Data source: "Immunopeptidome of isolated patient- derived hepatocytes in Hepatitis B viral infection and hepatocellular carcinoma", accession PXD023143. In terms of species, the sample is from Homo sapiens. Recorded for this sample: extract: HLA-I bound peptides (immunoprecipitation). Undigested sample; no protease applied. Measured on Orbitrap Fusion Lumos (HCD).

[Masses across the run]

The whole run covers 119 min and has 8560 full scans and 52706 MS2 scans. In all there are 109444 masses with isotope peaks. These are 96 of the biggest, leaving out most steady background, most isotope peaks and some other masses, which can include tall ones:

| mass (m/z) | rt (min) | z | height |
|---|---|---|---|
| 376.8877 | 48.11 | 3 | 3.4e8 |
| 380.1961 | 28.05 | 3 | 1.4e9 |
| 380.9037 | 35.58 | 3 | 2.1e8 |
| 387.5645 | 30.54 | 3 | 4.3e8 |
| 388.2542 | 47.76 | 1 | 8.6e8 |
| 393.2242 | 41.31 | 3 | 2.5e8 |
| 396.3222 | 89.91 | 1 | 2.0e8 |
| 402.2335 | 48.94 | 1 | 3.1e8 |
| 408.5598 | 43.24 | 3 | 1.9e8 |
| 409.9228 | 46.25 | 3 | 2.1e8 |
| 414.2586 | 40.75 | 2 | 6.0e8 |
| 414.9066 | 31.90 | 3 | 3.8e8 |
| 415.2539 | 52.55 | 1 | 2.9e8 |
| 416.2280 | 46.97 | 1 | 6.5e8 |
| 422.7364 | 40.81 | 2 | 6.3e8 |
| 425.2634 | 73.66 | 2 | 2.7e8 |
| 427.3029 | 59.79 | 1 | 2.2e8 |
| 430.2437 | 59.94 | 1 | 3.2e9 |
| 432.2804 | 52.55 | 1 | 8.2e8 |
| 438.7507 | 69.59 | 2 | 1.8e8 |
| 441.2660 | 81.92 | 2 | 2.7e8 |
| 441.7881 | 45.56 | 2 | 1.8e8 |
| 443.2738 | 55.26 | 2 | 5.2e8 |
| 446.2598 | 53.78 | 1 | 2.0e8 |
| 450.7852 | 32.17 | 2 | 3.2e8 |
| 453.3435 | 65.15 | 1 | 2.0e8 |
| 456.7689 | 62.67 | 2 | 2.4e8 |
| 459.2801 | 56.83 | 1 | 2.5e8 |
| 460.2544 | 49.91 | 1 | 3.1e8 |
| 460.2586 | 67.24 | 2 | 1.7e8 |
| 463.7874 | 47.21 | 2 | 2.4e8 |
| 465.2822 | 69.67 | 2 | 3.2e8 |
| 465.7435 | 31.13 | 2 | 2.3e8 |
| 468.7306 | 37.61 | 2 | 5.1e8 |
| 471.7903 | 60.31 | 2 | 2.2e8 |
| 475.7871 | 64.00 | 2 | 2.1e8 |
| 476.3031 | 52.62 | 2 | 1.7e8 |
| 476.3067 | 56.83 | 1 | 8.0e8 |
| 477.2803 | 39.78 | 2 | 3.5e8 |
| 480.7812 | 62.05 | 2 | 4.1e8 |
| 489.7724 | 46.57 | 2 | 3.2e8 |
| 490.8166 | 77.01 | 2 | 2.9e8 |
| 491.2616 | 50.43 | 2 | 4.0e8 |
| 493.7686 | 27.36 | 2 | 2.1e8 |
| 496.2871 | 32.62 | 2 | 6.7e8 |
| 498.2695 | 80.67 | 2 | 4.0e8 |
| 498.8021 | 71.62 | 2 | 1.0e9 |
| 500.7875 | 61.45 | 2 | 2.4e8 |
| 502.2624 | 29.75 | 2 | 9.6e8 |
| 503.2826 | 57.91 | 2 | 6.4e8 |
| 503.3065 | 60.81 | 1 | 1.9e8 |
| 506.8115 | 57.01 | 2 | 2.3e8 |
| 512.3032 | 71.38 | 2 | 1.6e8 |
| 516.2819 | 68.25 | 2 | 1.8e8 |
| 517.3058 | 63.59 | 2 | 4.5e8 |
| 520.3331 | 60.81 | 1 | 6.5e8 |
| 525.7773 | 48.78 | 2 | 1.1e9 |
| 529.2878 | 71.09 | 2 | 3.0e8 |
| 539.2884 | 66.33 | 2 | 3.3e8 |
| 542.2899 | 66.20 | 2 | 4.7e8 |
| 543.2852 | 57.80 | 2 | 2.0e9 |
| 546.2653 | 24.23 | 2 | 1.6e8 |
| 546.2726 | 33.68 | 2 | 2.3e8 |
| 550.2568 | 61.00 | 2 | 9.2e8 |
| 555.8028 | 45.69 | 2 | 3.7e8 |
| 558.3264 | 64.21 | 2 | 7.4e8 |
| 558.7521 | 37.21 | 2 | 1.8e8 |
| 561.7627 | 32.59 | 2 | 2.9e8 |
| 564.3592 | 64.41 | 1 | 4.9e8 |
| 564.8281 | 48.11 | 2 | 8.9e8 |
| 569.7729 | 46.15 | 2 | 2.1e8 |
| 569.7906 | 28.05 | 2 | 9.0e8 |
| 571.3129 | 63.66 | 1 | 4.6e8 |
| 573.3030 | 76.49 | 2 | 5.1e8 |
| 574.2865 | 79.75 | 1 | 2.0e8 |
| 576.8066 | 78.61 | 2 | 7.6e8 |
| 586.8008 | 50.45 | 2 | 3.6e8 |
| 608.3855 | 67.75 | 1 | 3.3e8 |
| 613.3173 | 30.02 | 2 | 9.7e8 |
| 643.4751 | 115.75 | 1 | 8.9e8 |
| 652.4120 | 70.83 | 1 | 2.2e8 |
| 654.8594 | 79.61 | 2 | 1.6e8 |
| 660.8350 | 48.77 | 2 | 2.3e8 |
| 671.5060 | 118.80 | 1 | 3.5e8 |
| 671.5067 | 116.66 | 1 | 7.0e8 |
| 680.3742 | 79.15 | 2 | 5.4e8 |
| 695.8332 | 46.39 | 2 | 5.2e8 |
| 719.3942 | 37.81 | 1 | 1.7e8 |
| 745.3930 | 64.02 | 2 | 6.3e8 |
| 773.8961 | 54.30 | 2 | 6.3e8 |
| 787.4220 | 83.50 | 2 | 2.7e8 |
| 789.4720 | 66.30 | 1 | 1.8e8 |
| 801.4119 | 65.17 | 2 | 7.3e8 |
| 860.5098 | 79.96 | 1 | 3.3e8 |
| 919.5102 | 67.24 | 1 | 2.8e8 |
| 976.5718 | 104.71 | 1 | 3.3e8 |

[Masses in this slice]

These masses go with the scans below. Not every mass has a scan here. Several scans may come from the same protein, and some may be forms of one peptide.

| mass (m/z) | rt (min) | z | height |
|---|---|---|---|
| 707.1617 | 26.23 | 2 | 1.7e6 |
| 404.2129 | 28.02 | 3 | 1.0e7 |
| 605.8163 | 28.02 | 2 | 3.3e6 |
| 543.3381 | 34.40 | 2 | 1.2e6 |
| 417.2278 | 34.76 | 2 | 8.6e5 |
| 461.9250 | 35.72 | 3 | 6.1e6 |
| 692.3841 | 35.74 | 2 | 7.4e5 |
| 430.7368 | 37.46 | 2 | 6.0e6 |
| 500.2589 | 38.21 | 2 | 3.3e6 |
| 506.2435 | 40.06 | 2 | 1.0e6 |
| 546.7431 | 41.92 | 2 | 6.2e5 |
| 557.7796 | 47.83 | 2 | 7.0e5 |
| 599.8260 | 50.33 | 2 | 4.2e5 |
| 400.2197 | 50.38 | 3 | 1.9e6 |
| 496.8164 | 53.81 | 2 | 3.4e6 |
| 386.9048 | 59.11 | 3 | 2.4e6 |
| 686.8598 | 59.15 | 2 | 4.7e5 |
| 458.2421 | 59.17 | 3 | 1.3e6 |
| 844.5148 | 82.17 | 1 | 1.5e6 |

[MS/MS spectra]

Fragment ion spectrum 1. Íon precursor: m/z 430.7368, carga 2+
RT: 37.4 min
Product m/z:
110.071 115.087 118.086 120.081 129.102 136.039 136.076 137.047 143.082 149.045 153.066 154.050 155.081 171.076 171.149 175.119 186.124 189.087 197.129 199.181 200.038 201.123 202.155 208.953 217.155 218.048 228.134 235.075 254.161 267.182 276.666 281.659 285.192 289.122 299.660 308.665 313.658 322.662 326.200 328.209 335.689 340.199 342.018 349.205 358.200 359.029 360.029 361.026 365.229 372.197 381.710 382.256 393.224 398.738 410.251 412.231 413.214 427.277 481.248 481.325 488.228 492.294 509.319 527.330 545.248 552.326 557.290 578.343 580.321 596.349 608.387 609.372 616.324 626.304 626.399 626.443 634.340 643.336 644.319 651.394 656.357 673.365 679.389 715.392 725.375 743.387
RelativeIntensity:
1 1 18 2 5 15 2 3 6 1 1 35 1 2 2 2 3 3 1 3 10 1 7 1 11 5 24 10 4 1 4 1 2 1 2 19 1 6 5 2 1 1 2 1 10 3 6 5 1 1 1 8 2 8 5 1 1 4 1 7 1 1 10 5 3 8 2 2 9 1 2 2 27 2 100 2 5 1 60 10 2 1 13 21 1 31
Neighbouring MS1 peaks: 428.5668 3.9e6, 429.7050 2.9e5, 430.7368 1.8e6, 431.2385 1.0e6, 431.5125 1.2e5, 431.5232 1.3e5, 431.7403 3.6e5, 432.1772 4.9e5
Peak annotations: y1 118.086, b2-CH4SO 171.076, y2 217.155, b2 235.075, b6-H2O++ 313.658, b6++ 322.662, b7++ 372.197, prec-CH4SO++ 398.738, internal PRGV 410.251, b5-CH4SO 481.248, b4 488.228, internal PRGVV 509.319, b5 545.248, b6-CH4SO 580.321, y6-NH3 609.372, a6 616.324, b6-H2O 626.304, y6 626.399, b6 644.319, b7-CH4SO 679.389, a7 715.392, b7-H2O 725.375, b7 743.387
Top hit: SM[+15.9949]PRGVVV
Probability correct: 99%
Alternatives: none close
Source protein: E3 ubiquitin-protein ligase HECTD1 (HECTD1, Q9ULT8)

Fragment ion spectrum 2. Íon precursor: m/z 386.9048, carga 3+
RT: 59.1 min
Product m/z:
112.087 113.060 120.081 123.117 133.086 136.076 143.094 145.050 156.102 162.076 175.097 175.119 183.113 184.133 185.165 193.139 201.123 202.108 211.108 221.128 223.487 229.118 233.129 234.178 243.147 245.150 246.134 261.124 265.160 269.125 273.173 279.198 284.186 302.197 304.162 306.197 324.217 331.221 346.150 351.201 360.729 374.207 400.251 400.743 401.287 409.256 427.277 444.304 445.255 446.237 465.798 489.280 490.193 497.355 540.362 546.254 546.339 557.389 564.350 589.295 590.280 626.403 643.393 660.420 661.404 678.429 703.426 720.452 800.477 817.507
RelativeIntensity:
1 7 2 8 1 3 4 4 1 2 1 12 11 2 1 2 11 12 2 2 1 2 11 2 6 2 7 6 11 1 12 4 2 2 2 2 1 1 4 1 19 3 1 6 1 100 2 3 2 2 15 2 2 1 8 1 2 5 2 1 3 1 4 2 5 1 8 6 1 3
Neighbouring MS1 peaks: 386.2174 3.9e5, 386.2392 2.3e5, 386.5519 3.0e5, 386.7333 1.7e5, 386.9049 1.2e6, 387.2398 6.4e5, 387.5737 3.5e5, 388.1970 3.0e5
Peak annotations: immonium R-NH3 112.087, immonium Y 136.076, y1 175.119, a2 201.123, b2-H2O 211.108, b2 229.118, internal PY-CO 233.129, internal PY 261.124, y6+++ 273.173, y4++ 279.198, y2 331.221, y5++ 360.729, internal IPY 374.207, y6-NH3++ 400.743, y6++ 409.256, y3-NH3 427.277, y3 444.304, y7++ 465.798, y4-NH3 540.362, internal YLIR 546.339, y4 557.389, internal PYLIR 643.393, y5-NH3 703.426, y5 720.452, y6-NH3 800.477, y6 817.507
Top hit: EVIPYLIRR
Probability correct: 99%
Alternatives: none close
Source protein: Hydroxyproline dehydrogenase (PRODH2, Q9UF12)

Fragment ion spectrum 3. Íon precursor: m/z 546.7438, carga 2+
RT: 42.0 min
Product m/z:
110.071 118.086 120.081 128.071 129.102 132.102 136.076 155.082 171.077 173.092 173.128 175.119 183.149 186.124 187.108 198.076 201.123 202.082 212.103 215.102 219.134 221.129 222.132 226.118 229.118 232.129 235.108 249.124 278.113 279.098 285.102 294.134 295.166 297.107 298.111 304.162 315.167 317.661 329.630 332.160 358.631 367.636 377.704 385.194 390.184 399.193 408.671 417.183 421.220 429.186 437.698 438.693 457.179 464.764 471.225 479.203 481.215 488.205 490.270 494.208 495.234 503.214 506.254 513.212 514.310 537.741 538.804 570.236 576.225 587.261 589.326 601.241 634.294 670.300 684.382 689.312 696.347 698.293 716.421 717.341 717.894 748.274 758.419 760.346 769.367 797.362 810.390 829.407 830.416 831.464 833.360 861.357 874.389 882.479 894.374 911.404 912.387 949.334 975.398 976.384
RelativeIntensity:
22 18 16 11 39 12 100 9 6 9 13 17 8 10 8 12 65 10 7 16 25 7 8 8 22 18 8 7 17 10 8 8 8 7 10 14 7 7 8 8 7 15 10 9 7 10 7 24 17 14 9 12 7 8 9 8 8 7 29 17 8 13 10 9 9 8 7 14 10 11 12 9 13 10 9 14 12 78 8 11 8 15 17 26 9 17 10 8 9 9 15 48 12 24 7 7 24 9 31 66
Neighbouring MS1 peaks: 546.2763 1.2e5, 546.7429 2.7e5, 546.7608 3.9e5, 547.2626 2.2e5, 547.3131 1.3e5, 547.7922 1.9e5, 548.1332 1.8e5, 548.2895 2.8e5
Peak annotations: immonium H 110.071, y1 118.086, immonium Y 136.076, a2 201.123, y2-NH3 215.102, b2 229.118, y2 232.129, b8-H2O++ 479.203, b8++ 488.205, b4 513.212, prec-H2O++ 537.741, b5 570.236, b6-CH4SO 634.294, a6 670.300, b6 698.293, b7-CH4SO 797.362, a7 833.360, b7 861.357, b8-CH4SO 911.404, b8 975.398
Top hit: DIM[+15.9949]HGQYNV
Probability correct: 98%
Alternatives: none close
Source protein: Spatacsin (SPG11, Q96JI7)
Probably co-isolated: YQHM[+15.9949]LANSI [z=2] - y1 132.102, y2 219.134, b3 429.186, b4 576.225, b5 689.312, b6 760.346, b7 874.389

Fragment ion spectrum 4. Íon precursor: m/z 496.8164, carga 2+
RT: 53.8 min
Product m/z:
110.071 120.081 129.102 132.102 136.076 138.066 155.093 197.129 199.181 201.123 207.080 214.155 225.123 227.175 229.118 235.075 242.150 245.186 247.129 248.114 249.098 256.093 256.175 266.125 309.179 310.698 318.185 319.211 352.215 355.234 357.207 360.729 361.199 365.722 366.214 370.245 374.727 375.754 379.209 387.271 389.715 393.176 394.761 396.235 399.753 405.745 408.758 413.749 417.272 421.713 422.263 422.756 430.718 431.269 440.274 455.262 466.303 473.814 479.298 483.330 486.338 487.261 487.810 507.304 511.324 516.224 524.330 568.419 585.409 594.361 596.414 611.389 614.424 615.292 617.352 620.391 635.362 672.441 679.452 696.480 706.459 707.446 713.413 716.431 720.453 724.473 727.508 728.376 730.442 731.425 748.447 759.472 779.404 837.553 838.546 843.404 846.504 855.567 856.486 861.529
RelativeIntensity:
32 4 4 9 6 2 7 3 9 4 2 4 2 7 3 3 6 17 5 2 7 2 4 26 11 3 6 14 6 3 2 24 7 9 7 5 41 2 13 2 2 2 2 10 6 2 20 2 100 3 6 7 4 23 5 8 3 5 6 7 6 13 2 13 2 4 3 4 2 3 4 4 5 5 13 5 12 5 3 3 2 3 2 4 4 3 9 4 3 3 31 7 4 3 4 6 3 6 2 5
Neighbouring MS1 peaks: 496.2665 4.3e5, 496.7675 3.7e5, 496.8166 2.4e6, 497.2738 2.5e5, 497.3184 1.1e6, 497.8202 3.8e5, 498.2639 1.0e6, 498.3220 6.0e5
Peak annotations: immonium H 110.071, y1 132.102, internal QL-CO 214.155, y2-H2O 227.175, internal QL 242.150, y2 245.186, b2-H2O 248.114, b2-NH3 249.098, b2 266.125, b5-H2O++ 309.179, b5++ 318.185, internal QLL 355.234, b3-H2O 361.199, b6-H2O++ 365.722, b6-NH3++ 366.214, internal QLK 370.245, b6++ 374.727, b3 379.209, b7-H2O++ 422.263, b7-NH3++ 422.756, b7++ 431.269, internal LKQL 483.330, prec-H2O++ 487.810, b4 507.304, y5 614.424, b5-H2O 617.352, b5 635.362, a6 720.453, y6 727.508, b6-H2O 730.442, b6-NH3 731.425, b6 748.447, y7-NH3 838.546, y7 855.567, b7 861.529
Top hit: HQLKQLLL
Probability correct: 99%
Alternatives: none close
Source protein: Spatacsin (SPG11, Q96JI7)
Probably co-isolated: M[+15.9949]SSSVVVRL [z=2] - b2 235.075, y3 387.271, y4 486.338, y5 585.409, y6 672.441, y7 759.472, y8 846.504

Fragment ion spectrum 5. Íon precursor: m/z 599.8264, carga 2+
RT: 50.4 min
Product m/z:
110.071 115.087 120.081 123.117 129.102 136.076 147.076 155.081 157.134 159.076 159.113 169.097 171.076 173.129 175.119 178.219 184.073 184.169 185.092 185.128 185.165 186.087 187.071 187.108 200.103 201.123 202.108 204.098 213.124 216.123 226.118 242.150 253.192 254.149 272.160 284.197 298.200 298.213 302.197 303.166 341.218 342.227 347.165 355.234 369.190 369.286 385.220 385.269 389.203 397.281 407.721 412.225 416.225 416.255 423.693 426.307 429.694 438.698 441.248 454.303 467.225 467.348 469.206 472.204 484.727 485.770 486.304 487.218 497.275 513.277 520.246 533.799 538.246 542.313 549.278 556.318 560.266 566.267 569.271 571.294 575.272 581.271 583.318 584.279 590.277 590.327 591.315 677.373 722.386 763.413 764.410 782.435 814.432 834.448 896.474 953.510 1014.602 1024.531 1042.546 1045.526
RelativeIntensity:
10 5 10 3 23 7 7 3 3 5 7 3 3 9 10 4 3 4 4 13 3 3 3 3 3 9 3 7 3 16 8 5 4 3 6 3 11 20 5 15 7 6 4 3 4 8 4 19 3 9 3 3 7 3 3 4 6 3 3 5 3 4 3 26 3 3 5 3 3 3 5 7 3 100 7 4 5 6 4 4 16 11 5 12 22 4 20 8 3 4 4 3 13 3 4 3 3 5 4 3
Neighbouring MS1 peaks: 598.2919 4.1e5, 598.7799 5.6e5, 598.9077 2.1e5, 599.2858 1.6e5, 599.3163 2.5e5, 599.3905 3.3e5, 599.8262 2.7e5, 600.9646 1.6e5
Peak annotations: immonium H 110.071, immonium F 120.081, y1 175.119, a2 201.123, b3 385.220, y6++ 407.721, y7++ 485.770, y4-NH3 513.277, y8-NH3++ 533.799, y8++ 542.313, prec-NH3++ 591.315, y5 677.373, b6 782.435, y6 814.432, b7 896.474, y7-NH3 953.510, b8 1024.531
Top hit: DLRHFLNQR
Probability correct: 99%
Alternatives: none close
Source protein: Membrane-associated guanylate kinase, WW and PDZ domain-containing protein 1 (MAGI1, Q96QZ7)

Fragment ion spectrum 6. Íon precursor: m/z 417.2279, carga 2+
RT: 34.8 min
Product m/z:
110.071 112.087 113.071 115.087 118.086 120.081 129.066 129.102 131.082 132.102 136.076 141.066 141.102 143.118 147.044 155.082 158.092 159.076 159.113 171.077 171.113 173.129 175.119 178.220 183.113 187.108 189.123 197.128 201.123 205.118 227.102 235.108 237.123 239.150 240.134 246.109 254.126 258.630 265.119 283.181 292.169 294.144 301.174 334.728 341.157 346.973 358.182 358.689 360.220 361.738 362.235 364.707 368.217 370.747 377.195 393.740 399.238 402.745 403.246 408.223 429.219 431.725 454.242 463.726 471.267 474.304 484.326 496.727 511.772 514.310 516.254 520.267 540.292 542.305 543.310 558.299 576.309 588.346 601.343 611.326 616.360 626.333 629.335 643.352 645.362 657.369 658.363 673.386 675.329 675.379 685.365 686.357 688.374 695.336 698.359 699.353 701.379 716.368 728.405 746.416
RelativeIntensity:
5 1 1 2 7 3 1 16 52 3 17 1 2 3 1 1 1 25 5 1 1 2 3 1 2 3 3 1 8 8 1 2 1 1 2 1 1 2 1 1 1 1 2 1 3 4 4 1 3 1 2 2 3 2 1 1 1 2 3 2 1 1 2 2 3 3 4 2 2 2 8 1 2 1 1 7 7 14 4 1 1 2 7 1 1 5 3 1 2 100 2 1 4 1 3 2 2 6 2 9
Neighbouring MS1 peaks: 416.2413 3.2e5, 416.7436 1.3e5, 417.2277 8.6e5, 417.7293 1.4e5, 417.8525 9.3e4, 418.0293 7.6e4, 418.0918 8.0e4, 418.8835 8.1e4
Peak annotations: immonium R-NH3 112.087, y1 118.086, a2 131.082, b2-H2O 141.066, b2 159.076, internal LS-CO 173.129, internal LS-H2O 183.113, y2-H2O 187.108, internal LS 201.123, y2 205.118, b3 246.109, b5++ 258.630, internal SNR 358.182, b7++ 358.689, y7-H2O++ 364.707, prec-H2O++ 408.223, internal ASNR 429.219, internal SNRL 471.267, y4 474.304, b5 516.254, y5 588.346, a6 601.343, b6-H2O 611.326, b6 629.335, y6-H2O 657.369, y6 675.379, a7 688.374, b7-H2O 698.359, b7 716.368, y7-H2O 728.405, y7 746.416
Top hit: SASNRLSV
Probability correct: 99%
Alternatives: none close
Source protein: E3 ubiquitin-protein ligase HECTD1 (HECTD1, Q9ULT8)

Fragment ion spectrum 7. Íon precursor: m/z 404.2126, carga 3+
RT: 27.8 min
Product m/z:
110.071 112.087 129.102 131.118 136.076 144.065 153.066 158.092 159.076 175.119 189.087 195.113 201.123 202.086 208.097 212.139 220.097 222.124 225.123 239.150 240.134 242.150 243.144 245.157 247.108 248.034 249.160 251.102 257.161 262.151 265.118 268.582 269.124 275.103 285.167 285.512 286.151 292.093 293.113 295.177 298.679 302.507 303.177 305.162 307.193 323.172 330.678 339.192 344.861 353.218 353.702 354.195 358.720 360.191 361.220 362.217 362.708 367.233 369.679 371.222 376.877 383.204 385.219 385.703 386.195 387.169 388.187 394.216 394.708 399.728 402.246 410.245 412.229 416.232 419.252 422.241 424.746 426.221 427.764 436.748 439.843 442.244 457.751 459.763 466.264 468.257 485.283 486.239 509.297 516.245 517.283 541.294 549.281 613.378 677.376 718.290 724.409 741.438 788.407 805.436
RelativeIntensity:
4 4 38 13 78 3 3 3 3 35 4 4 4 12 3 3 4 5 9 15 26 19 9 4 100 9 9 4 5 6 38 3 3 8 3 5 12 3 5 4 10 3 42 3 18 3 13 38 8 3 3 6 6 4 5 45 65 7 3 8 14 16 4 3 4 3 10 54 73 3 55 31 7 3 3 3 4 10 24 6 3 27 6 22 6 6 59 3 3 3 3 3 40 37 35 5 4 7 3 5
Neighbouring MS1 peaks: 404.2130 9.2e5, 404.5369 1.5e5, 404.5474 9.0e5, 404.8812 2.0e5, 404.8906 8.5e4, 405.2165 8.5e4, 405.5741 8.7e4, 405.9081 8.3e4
Peak annotations: immonium R-NH3 112.087, immonium Y 136.076, y1-NH3 158.092, y1 175.119, a2 265.118, b2-H2O 275.103, y2-H2O 285.167, y2-NH3 286.151, b2 293.113, y2 303.177, y5-CH4SO++ 307.193, y5-NH3++ 330.678, y5++ 339.192, y3-NH3 385.219, b3-H2O 388.187, y6-NH3++ 394.708, y3 402.246, y7-CH4SO++ 427.764, y7++ 459.763, y4-CH4SO 485.283, y8-CH4SO++ 509.297, b4-H2O 516.245, internal LQKM[+15.9949] 517.283, y8++ 541.294, y4 549.281, y5-CH4SO 613.378, y5 677.376, y6-CH4SO 741.438, y6-NH3 788.407, y6 805.436
Top hit: EYLQKM[+15.9949]VQR
Probability correct: 99%
Alternatives: none close
Source protein: Structural maintenance of chromosomes protein 5 (SMC5, Q8IY18)

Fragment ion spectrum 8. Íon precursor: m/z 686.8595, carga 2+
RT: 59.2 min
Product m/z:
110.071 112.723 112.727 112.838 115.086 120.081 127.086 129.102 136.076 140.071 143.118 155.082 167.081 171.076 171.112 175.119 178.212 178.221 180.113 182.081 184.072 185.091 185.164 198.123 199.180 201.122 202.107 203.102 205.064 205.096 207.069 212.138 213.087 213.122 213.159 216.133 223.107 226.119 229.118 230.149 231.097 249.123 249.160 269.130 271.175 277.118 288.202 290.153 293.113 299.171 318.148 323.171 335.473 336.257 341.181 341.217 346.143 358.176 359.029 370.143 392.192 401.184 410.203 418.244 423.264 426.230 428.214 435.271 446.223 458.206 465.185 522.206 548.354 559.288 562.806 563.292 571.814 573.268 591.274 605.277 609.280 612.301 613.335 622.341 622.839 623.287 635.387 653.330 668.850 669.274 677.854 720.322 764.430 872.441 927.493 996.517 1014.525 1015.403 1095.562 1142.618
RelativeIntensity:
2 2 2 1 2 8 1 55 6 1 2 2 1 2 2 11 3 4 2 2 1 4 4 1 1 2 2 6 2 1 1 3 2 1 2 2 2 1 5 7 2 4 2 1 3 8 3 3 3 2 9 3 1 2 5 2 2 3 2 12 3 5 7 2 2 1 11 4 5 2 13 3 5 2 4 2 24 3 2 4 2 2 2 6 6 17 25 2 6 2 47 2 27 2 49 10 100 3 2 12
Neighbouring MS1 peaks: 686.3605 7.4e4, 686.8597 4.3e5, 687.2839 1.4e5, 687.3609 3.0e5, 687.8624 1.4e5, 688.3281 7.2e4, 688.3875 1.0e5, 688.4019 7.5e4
Peak annotations: immonium F 120.081, immonium Y 136.076, y1 175.119, internal KS-H2O 198.123, internal SL 201.122, a2 203.102, internal TK-H2O 212.138, b2-H2O 213.087, internal KS 216.133, internal TK 230.149, b2 231.097, y2-NH3 271.175, y2 288.202, internal YE 293.113, b3-H2O 341.181, y3-NH3 418.244, b4-H2O 428.214, y3 435.271, b4 446.223, y4 548.354, y9-H2O++ 562.806, y9++ 571.814, b5-H2O 591.274, y10-H2O++ 613.335, y10++ 622.341, y10++ isotope 622.839, y5 635.387, prec-H2O++ 677.854, b6-H2O 720.322, y6 764.430, y7 927.493, y8-H2O 996.517, y8 1014.525, y9 1142.618
Top hit: ETKSYESLFIR
Probability correct: 99%
Alternatives: none close
Source protein: Cartilage-associated protein (CRTAP, O75718)

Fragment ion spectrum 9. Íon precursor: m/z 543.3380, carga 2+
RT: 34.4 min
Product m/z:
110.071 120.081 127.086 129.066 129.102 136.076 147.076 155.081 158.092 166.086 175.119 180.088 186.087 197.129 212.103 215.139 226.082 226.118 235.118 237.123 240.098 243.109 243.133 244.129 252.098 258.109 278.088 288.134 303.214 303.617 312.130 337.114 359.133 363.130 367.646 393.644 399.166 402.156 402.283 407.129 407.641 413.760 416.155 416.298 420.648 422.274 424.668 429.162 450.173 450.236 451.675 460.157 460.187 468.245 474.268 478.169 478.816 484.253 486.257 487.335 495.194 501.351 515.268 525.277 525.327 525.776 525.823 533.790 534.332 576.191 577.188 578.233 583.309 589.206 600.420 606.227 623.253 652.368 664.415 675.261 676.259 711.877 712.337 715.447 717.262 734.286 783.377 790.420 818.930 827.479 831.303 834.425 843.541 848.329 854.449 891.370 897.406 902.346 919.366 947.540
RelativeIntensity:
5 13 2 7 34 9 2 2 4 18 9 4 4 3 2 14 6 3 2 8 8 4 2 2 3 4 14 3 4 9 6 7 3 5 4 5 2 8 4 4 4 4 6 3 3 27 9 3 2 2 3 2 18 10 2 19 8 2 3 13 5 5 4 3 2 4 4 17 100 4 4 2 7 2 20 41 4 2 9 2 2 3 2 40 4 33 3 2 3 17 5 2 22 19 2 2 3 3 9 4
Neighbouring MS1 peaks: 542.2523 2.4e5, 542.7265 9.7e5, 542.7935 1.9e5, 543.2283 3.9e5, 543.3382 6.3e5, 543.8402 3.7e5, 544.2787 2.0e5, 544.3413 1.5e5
Peak annotations: y1-NH3 158.092, y1 175.119, a2 215.139, b4-NH3++ 235.118, b2 243.133, y2 303.214, y7-NH3++ 413.760, y3 416.298, y7++ 422.274, b4-H2O 468.245, y8++ 478.816, b4 486.257, y4 487.335, prec-H2O++ 534.332, y5 600.420, b6-H2O 652.368, y6 715.447, y7 843.541
Top hit: EIKDLAIKR
Probability correct: 99%
Alternatives: none close
Source protein: E3 ubiquitin-protein ligase HECTD1 (HECTD1, Q9ULT8)
Probably co-isolated: EQYYVRKV [z=2] - b2 258.109, y3 402.283, y4 501.351, y5 664.415, y6 827.479

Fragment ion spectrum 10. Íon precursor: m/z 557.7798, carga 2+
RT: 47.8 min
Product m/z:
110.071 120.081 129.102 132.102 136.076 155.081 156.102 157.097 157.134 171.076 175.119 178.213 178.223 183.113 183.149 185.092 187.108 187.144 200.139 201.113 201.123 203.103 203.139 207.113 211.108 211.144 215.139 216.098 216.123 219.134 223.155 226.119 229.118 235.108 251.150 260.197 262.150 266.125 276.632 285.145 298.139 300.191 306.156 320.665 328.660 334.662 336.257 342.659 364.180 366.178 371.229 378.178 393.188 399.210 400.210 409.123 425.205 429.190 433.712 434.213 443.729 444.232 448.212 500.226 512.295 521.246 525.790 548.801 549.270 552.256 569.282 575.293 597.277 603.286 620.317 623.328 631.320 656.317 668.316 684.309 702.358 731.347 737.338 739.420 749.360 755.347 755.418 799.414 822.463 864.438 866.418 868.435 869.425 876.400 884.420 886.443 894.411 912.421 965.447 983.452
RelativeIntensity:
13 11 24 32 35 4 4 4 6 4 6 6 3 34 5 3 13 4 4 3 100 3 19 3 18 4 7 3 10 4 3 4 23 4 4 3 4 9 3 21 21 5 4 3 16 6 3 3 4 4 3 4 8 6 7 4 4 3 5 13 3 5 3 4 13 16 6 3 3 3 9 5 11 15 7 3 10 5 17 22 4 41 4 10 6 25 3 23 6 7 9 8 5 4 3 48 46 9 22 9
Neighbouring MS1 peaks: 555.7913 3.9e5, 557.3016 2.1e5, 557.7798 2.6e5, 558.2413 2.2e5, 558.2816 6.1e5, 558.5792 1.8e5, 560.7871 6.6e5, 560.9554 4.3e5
Peak annotations: immonium H 110.071, y1 132.102, immonium Y 136.076, internal SP-CO 157.097, internal SP 185.092, internal VS 187.108, a2 201.123, y2 203.139, internal YA-CO 207.113, b2-H2O 211.108, b2 229.118, internal YA 235.108, internal HQ 266.125, b3-H2O 298.139, internal PAH 306.156, b7-H2O++ 366.178, internal SPAH 393.188, y7++ 400.210, internal HQY 429.190, internal PAHQ 434.213, y8++ 443.729, internal AHQY 500.226, prec-NH3++ 549.270, internal PAHQY 597.277, b6-H2O 603.286, y5 631.320, internal PAHQYA 668.316, y6 702.358, b7-H2O 731.347, b7 749.360, y7 799.414, y8-H2O 868.435, y8 886.443, b8-H2O 894.411, b8 912.421, b9-H2O 965.447, b9 983.452
Top hit: EVSPAHQYAL
Probability correct: 99%
Alternatives: none close
Source protein: Prenylated Rab acceptor protein 1 (RABAC1, Q9UI14)

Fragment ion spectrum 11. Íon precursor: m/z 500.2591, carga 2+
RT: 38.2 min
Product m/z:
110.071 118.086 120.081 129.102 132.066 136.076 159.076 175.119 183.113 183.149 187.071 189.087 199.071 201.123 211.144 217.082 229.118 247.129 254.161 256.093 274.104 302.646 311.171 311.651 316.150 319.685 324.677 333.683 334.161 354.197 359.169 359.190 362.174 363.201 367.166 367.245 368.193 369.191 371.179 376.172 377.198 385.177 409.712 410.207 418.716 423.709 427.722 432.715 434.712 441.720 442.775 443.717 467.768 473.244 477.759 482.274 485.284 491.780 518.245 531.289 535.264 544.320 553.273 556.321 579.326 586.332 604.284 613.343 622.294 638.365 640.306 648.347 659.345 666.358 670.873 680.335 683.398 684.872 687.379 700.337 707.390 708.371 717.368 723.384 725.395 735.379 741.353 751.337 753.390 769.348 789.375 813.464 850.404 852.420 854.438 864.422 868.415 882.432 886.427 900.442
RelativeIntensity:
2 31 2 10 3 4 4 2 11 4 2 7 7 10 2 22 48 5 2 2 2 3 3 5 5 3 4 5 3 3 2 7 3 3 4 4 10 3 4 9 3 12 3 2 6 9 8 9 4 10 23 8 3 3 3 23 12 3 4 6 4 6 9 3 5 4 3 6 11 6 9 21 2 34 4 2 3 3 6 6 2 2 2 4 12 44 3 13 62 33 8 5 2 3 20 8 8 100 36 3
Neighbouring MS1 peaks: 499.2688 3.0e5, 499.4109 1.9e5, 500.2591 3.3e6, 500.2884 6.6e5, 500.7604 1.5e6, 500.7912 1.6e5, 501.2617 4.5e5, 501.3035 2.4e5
Peak annotations: y1 118.086, a2 183.149, internal SE-CO 189.087, internal SE-H2O 199.071, b2 211.144, internal SE 217.082, y2-H2O 229.118, y2 247.129, internal PR 254.161, y3-H2O 316.150, b6-H2O++ 324.677, b6++ 333.683, y3 334.161, b3 367.245, b7-H2O++ 368.193, internal PRD 369.191, b7++ 377.198, b8-H2O++ 432.715, y8-H2O++ 434.712, b8++ 441.720, y8++ 443.717, b4 482.274, y5 518.245, internal PRDPS 553.273, b5 579.326, a6 638.365, internal PRDPSS 640.306, b6-H2O 648.347, b6 666.358, a7 725.395, b7-H2O 735.379, b7 753.390, y7 789.375, a8 854.438, b8-H2O 864.422, y8-H2O 868.415, b8 882.432, y8 886.427
Top hit: LPRDPSSEV
Probability correct: 99%
Alternatives: none close
Source protein: Structural maintenance of chromosomes protein 5 (SMC5, Q8IY18)

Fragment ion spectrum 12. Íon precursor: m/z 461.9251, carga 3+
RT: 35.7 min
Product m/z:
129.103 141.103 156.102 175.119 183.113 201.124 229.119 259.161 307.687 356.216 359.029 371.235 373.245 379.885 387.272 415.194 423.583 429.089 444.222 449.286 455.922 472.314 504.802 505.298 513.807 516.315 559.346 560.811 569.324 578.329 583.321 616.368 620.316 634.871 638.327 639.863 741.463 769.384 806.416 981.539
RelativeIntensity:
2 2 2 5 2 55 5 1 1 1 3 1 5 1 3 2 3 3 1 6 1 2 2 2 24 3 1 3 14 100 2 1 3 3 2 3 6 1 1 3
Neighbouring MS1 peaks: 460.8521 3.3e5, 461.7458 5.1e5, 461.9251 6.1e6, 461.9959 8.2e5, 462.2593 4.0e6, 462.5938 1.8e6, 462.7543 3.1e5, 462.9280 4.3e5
Peak annotations: y1 175.119, a2 201.124, b2 229.119, y6++ 371.235, y3 387.272, internal EER 415.194, y10+++ 423.583, y7++ 449.286, prec-H2O+++ 455.922, y8-H2O++ 504.802, y8-NH3++ 505.298, y8++ 513.807, y4 516.315, y9-H2O++ 569.324, y9++ 578.329, y10++ 634.871, y6 741.463
Top hit: DIEERPKELVR
Probability correct: 99%
Alternatives: none close
Source protein: Nucleolar protein 16 (NOP16, Q9Y3C1)

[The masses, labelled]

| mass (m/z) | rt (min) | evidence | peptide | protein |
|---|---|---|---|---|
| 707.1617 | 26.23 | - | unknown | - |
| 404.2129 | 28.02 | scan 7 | EYLQKM[+15.9949]VQR | SMC5 |
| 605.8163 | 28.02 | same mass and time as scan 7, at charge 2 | EYLQKM[+15.9949]VQR | SMC5 |
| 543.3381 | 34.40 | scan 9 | EIKDLAIKR | HECTD1 |
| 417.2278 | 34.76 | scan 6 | SASNRLSV | HECTD1 |
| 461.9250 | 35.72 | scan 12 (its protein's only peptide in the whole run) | DIEERPKELVR | NOP16 (rests on one peptide) |
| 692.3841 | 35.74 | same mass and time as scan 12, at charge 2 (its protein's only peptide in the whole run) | DIEERPKELVR | NOP16 (rests on one peptide) |
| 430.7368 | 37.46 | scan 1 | SM[+15.9949]PRGVVV | HECTD1 |
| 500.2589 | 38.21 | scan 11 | LPRDPSSEV | SMC5 |
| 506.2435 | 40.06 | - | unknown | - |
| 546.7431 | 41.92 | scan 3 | DIM[+15.9949]HGQYNV | SPG11 |
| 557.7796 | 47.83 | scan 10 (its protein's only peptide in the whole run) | EVSPAHQYAL | RABAC1 (rests on one peptide) |
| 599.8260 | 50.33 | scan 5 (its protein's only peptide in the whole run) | DLRHFLNQR | MAGI1 (rests on one peptide) |
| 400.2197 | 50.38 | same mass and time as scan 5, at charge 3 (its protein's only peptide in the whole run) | DLRHFLNQR | MAGI1 (rests on one peptide) |
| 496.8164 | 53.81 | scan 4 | HQLKQLLL | SPG11 |
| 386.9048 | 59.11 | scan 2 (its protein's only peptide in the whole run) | EVIPYLIRR | PRODH2 (rests on one peptide) |
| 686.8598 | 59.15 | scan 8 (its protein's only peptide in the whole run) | ETKSYESLFIR | CRTAP (rests on one peptide) |
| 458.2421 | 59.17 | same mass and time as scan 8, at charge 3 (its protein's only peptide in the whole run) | ETKSYESLFIR | CRTAP (rests on one peptide) |
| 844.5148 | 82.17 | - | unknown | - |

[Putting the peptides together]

- Scans 1, 6 and 9: 3 peptides of E3 ubiquitin-protein ligase HECTD1 (HECTD1, Q9ULT8). These scans cover residues 850-857, 1511-1518 and 2362-2370 of its 2610 residues.
- Scans 3 and 4: 2 peptides of Spatacsin (SPG11, Q96JI7). These scans cover residues 390-398 and 2259-2266 of its 2443 residues.
- Scans 7 and 11: 2 peptides of Structural maintenance of chromosomes protein 5 (SMC5, Q8IY18). These scans cover residues 20-28 and 234-242 of its 1101 residues.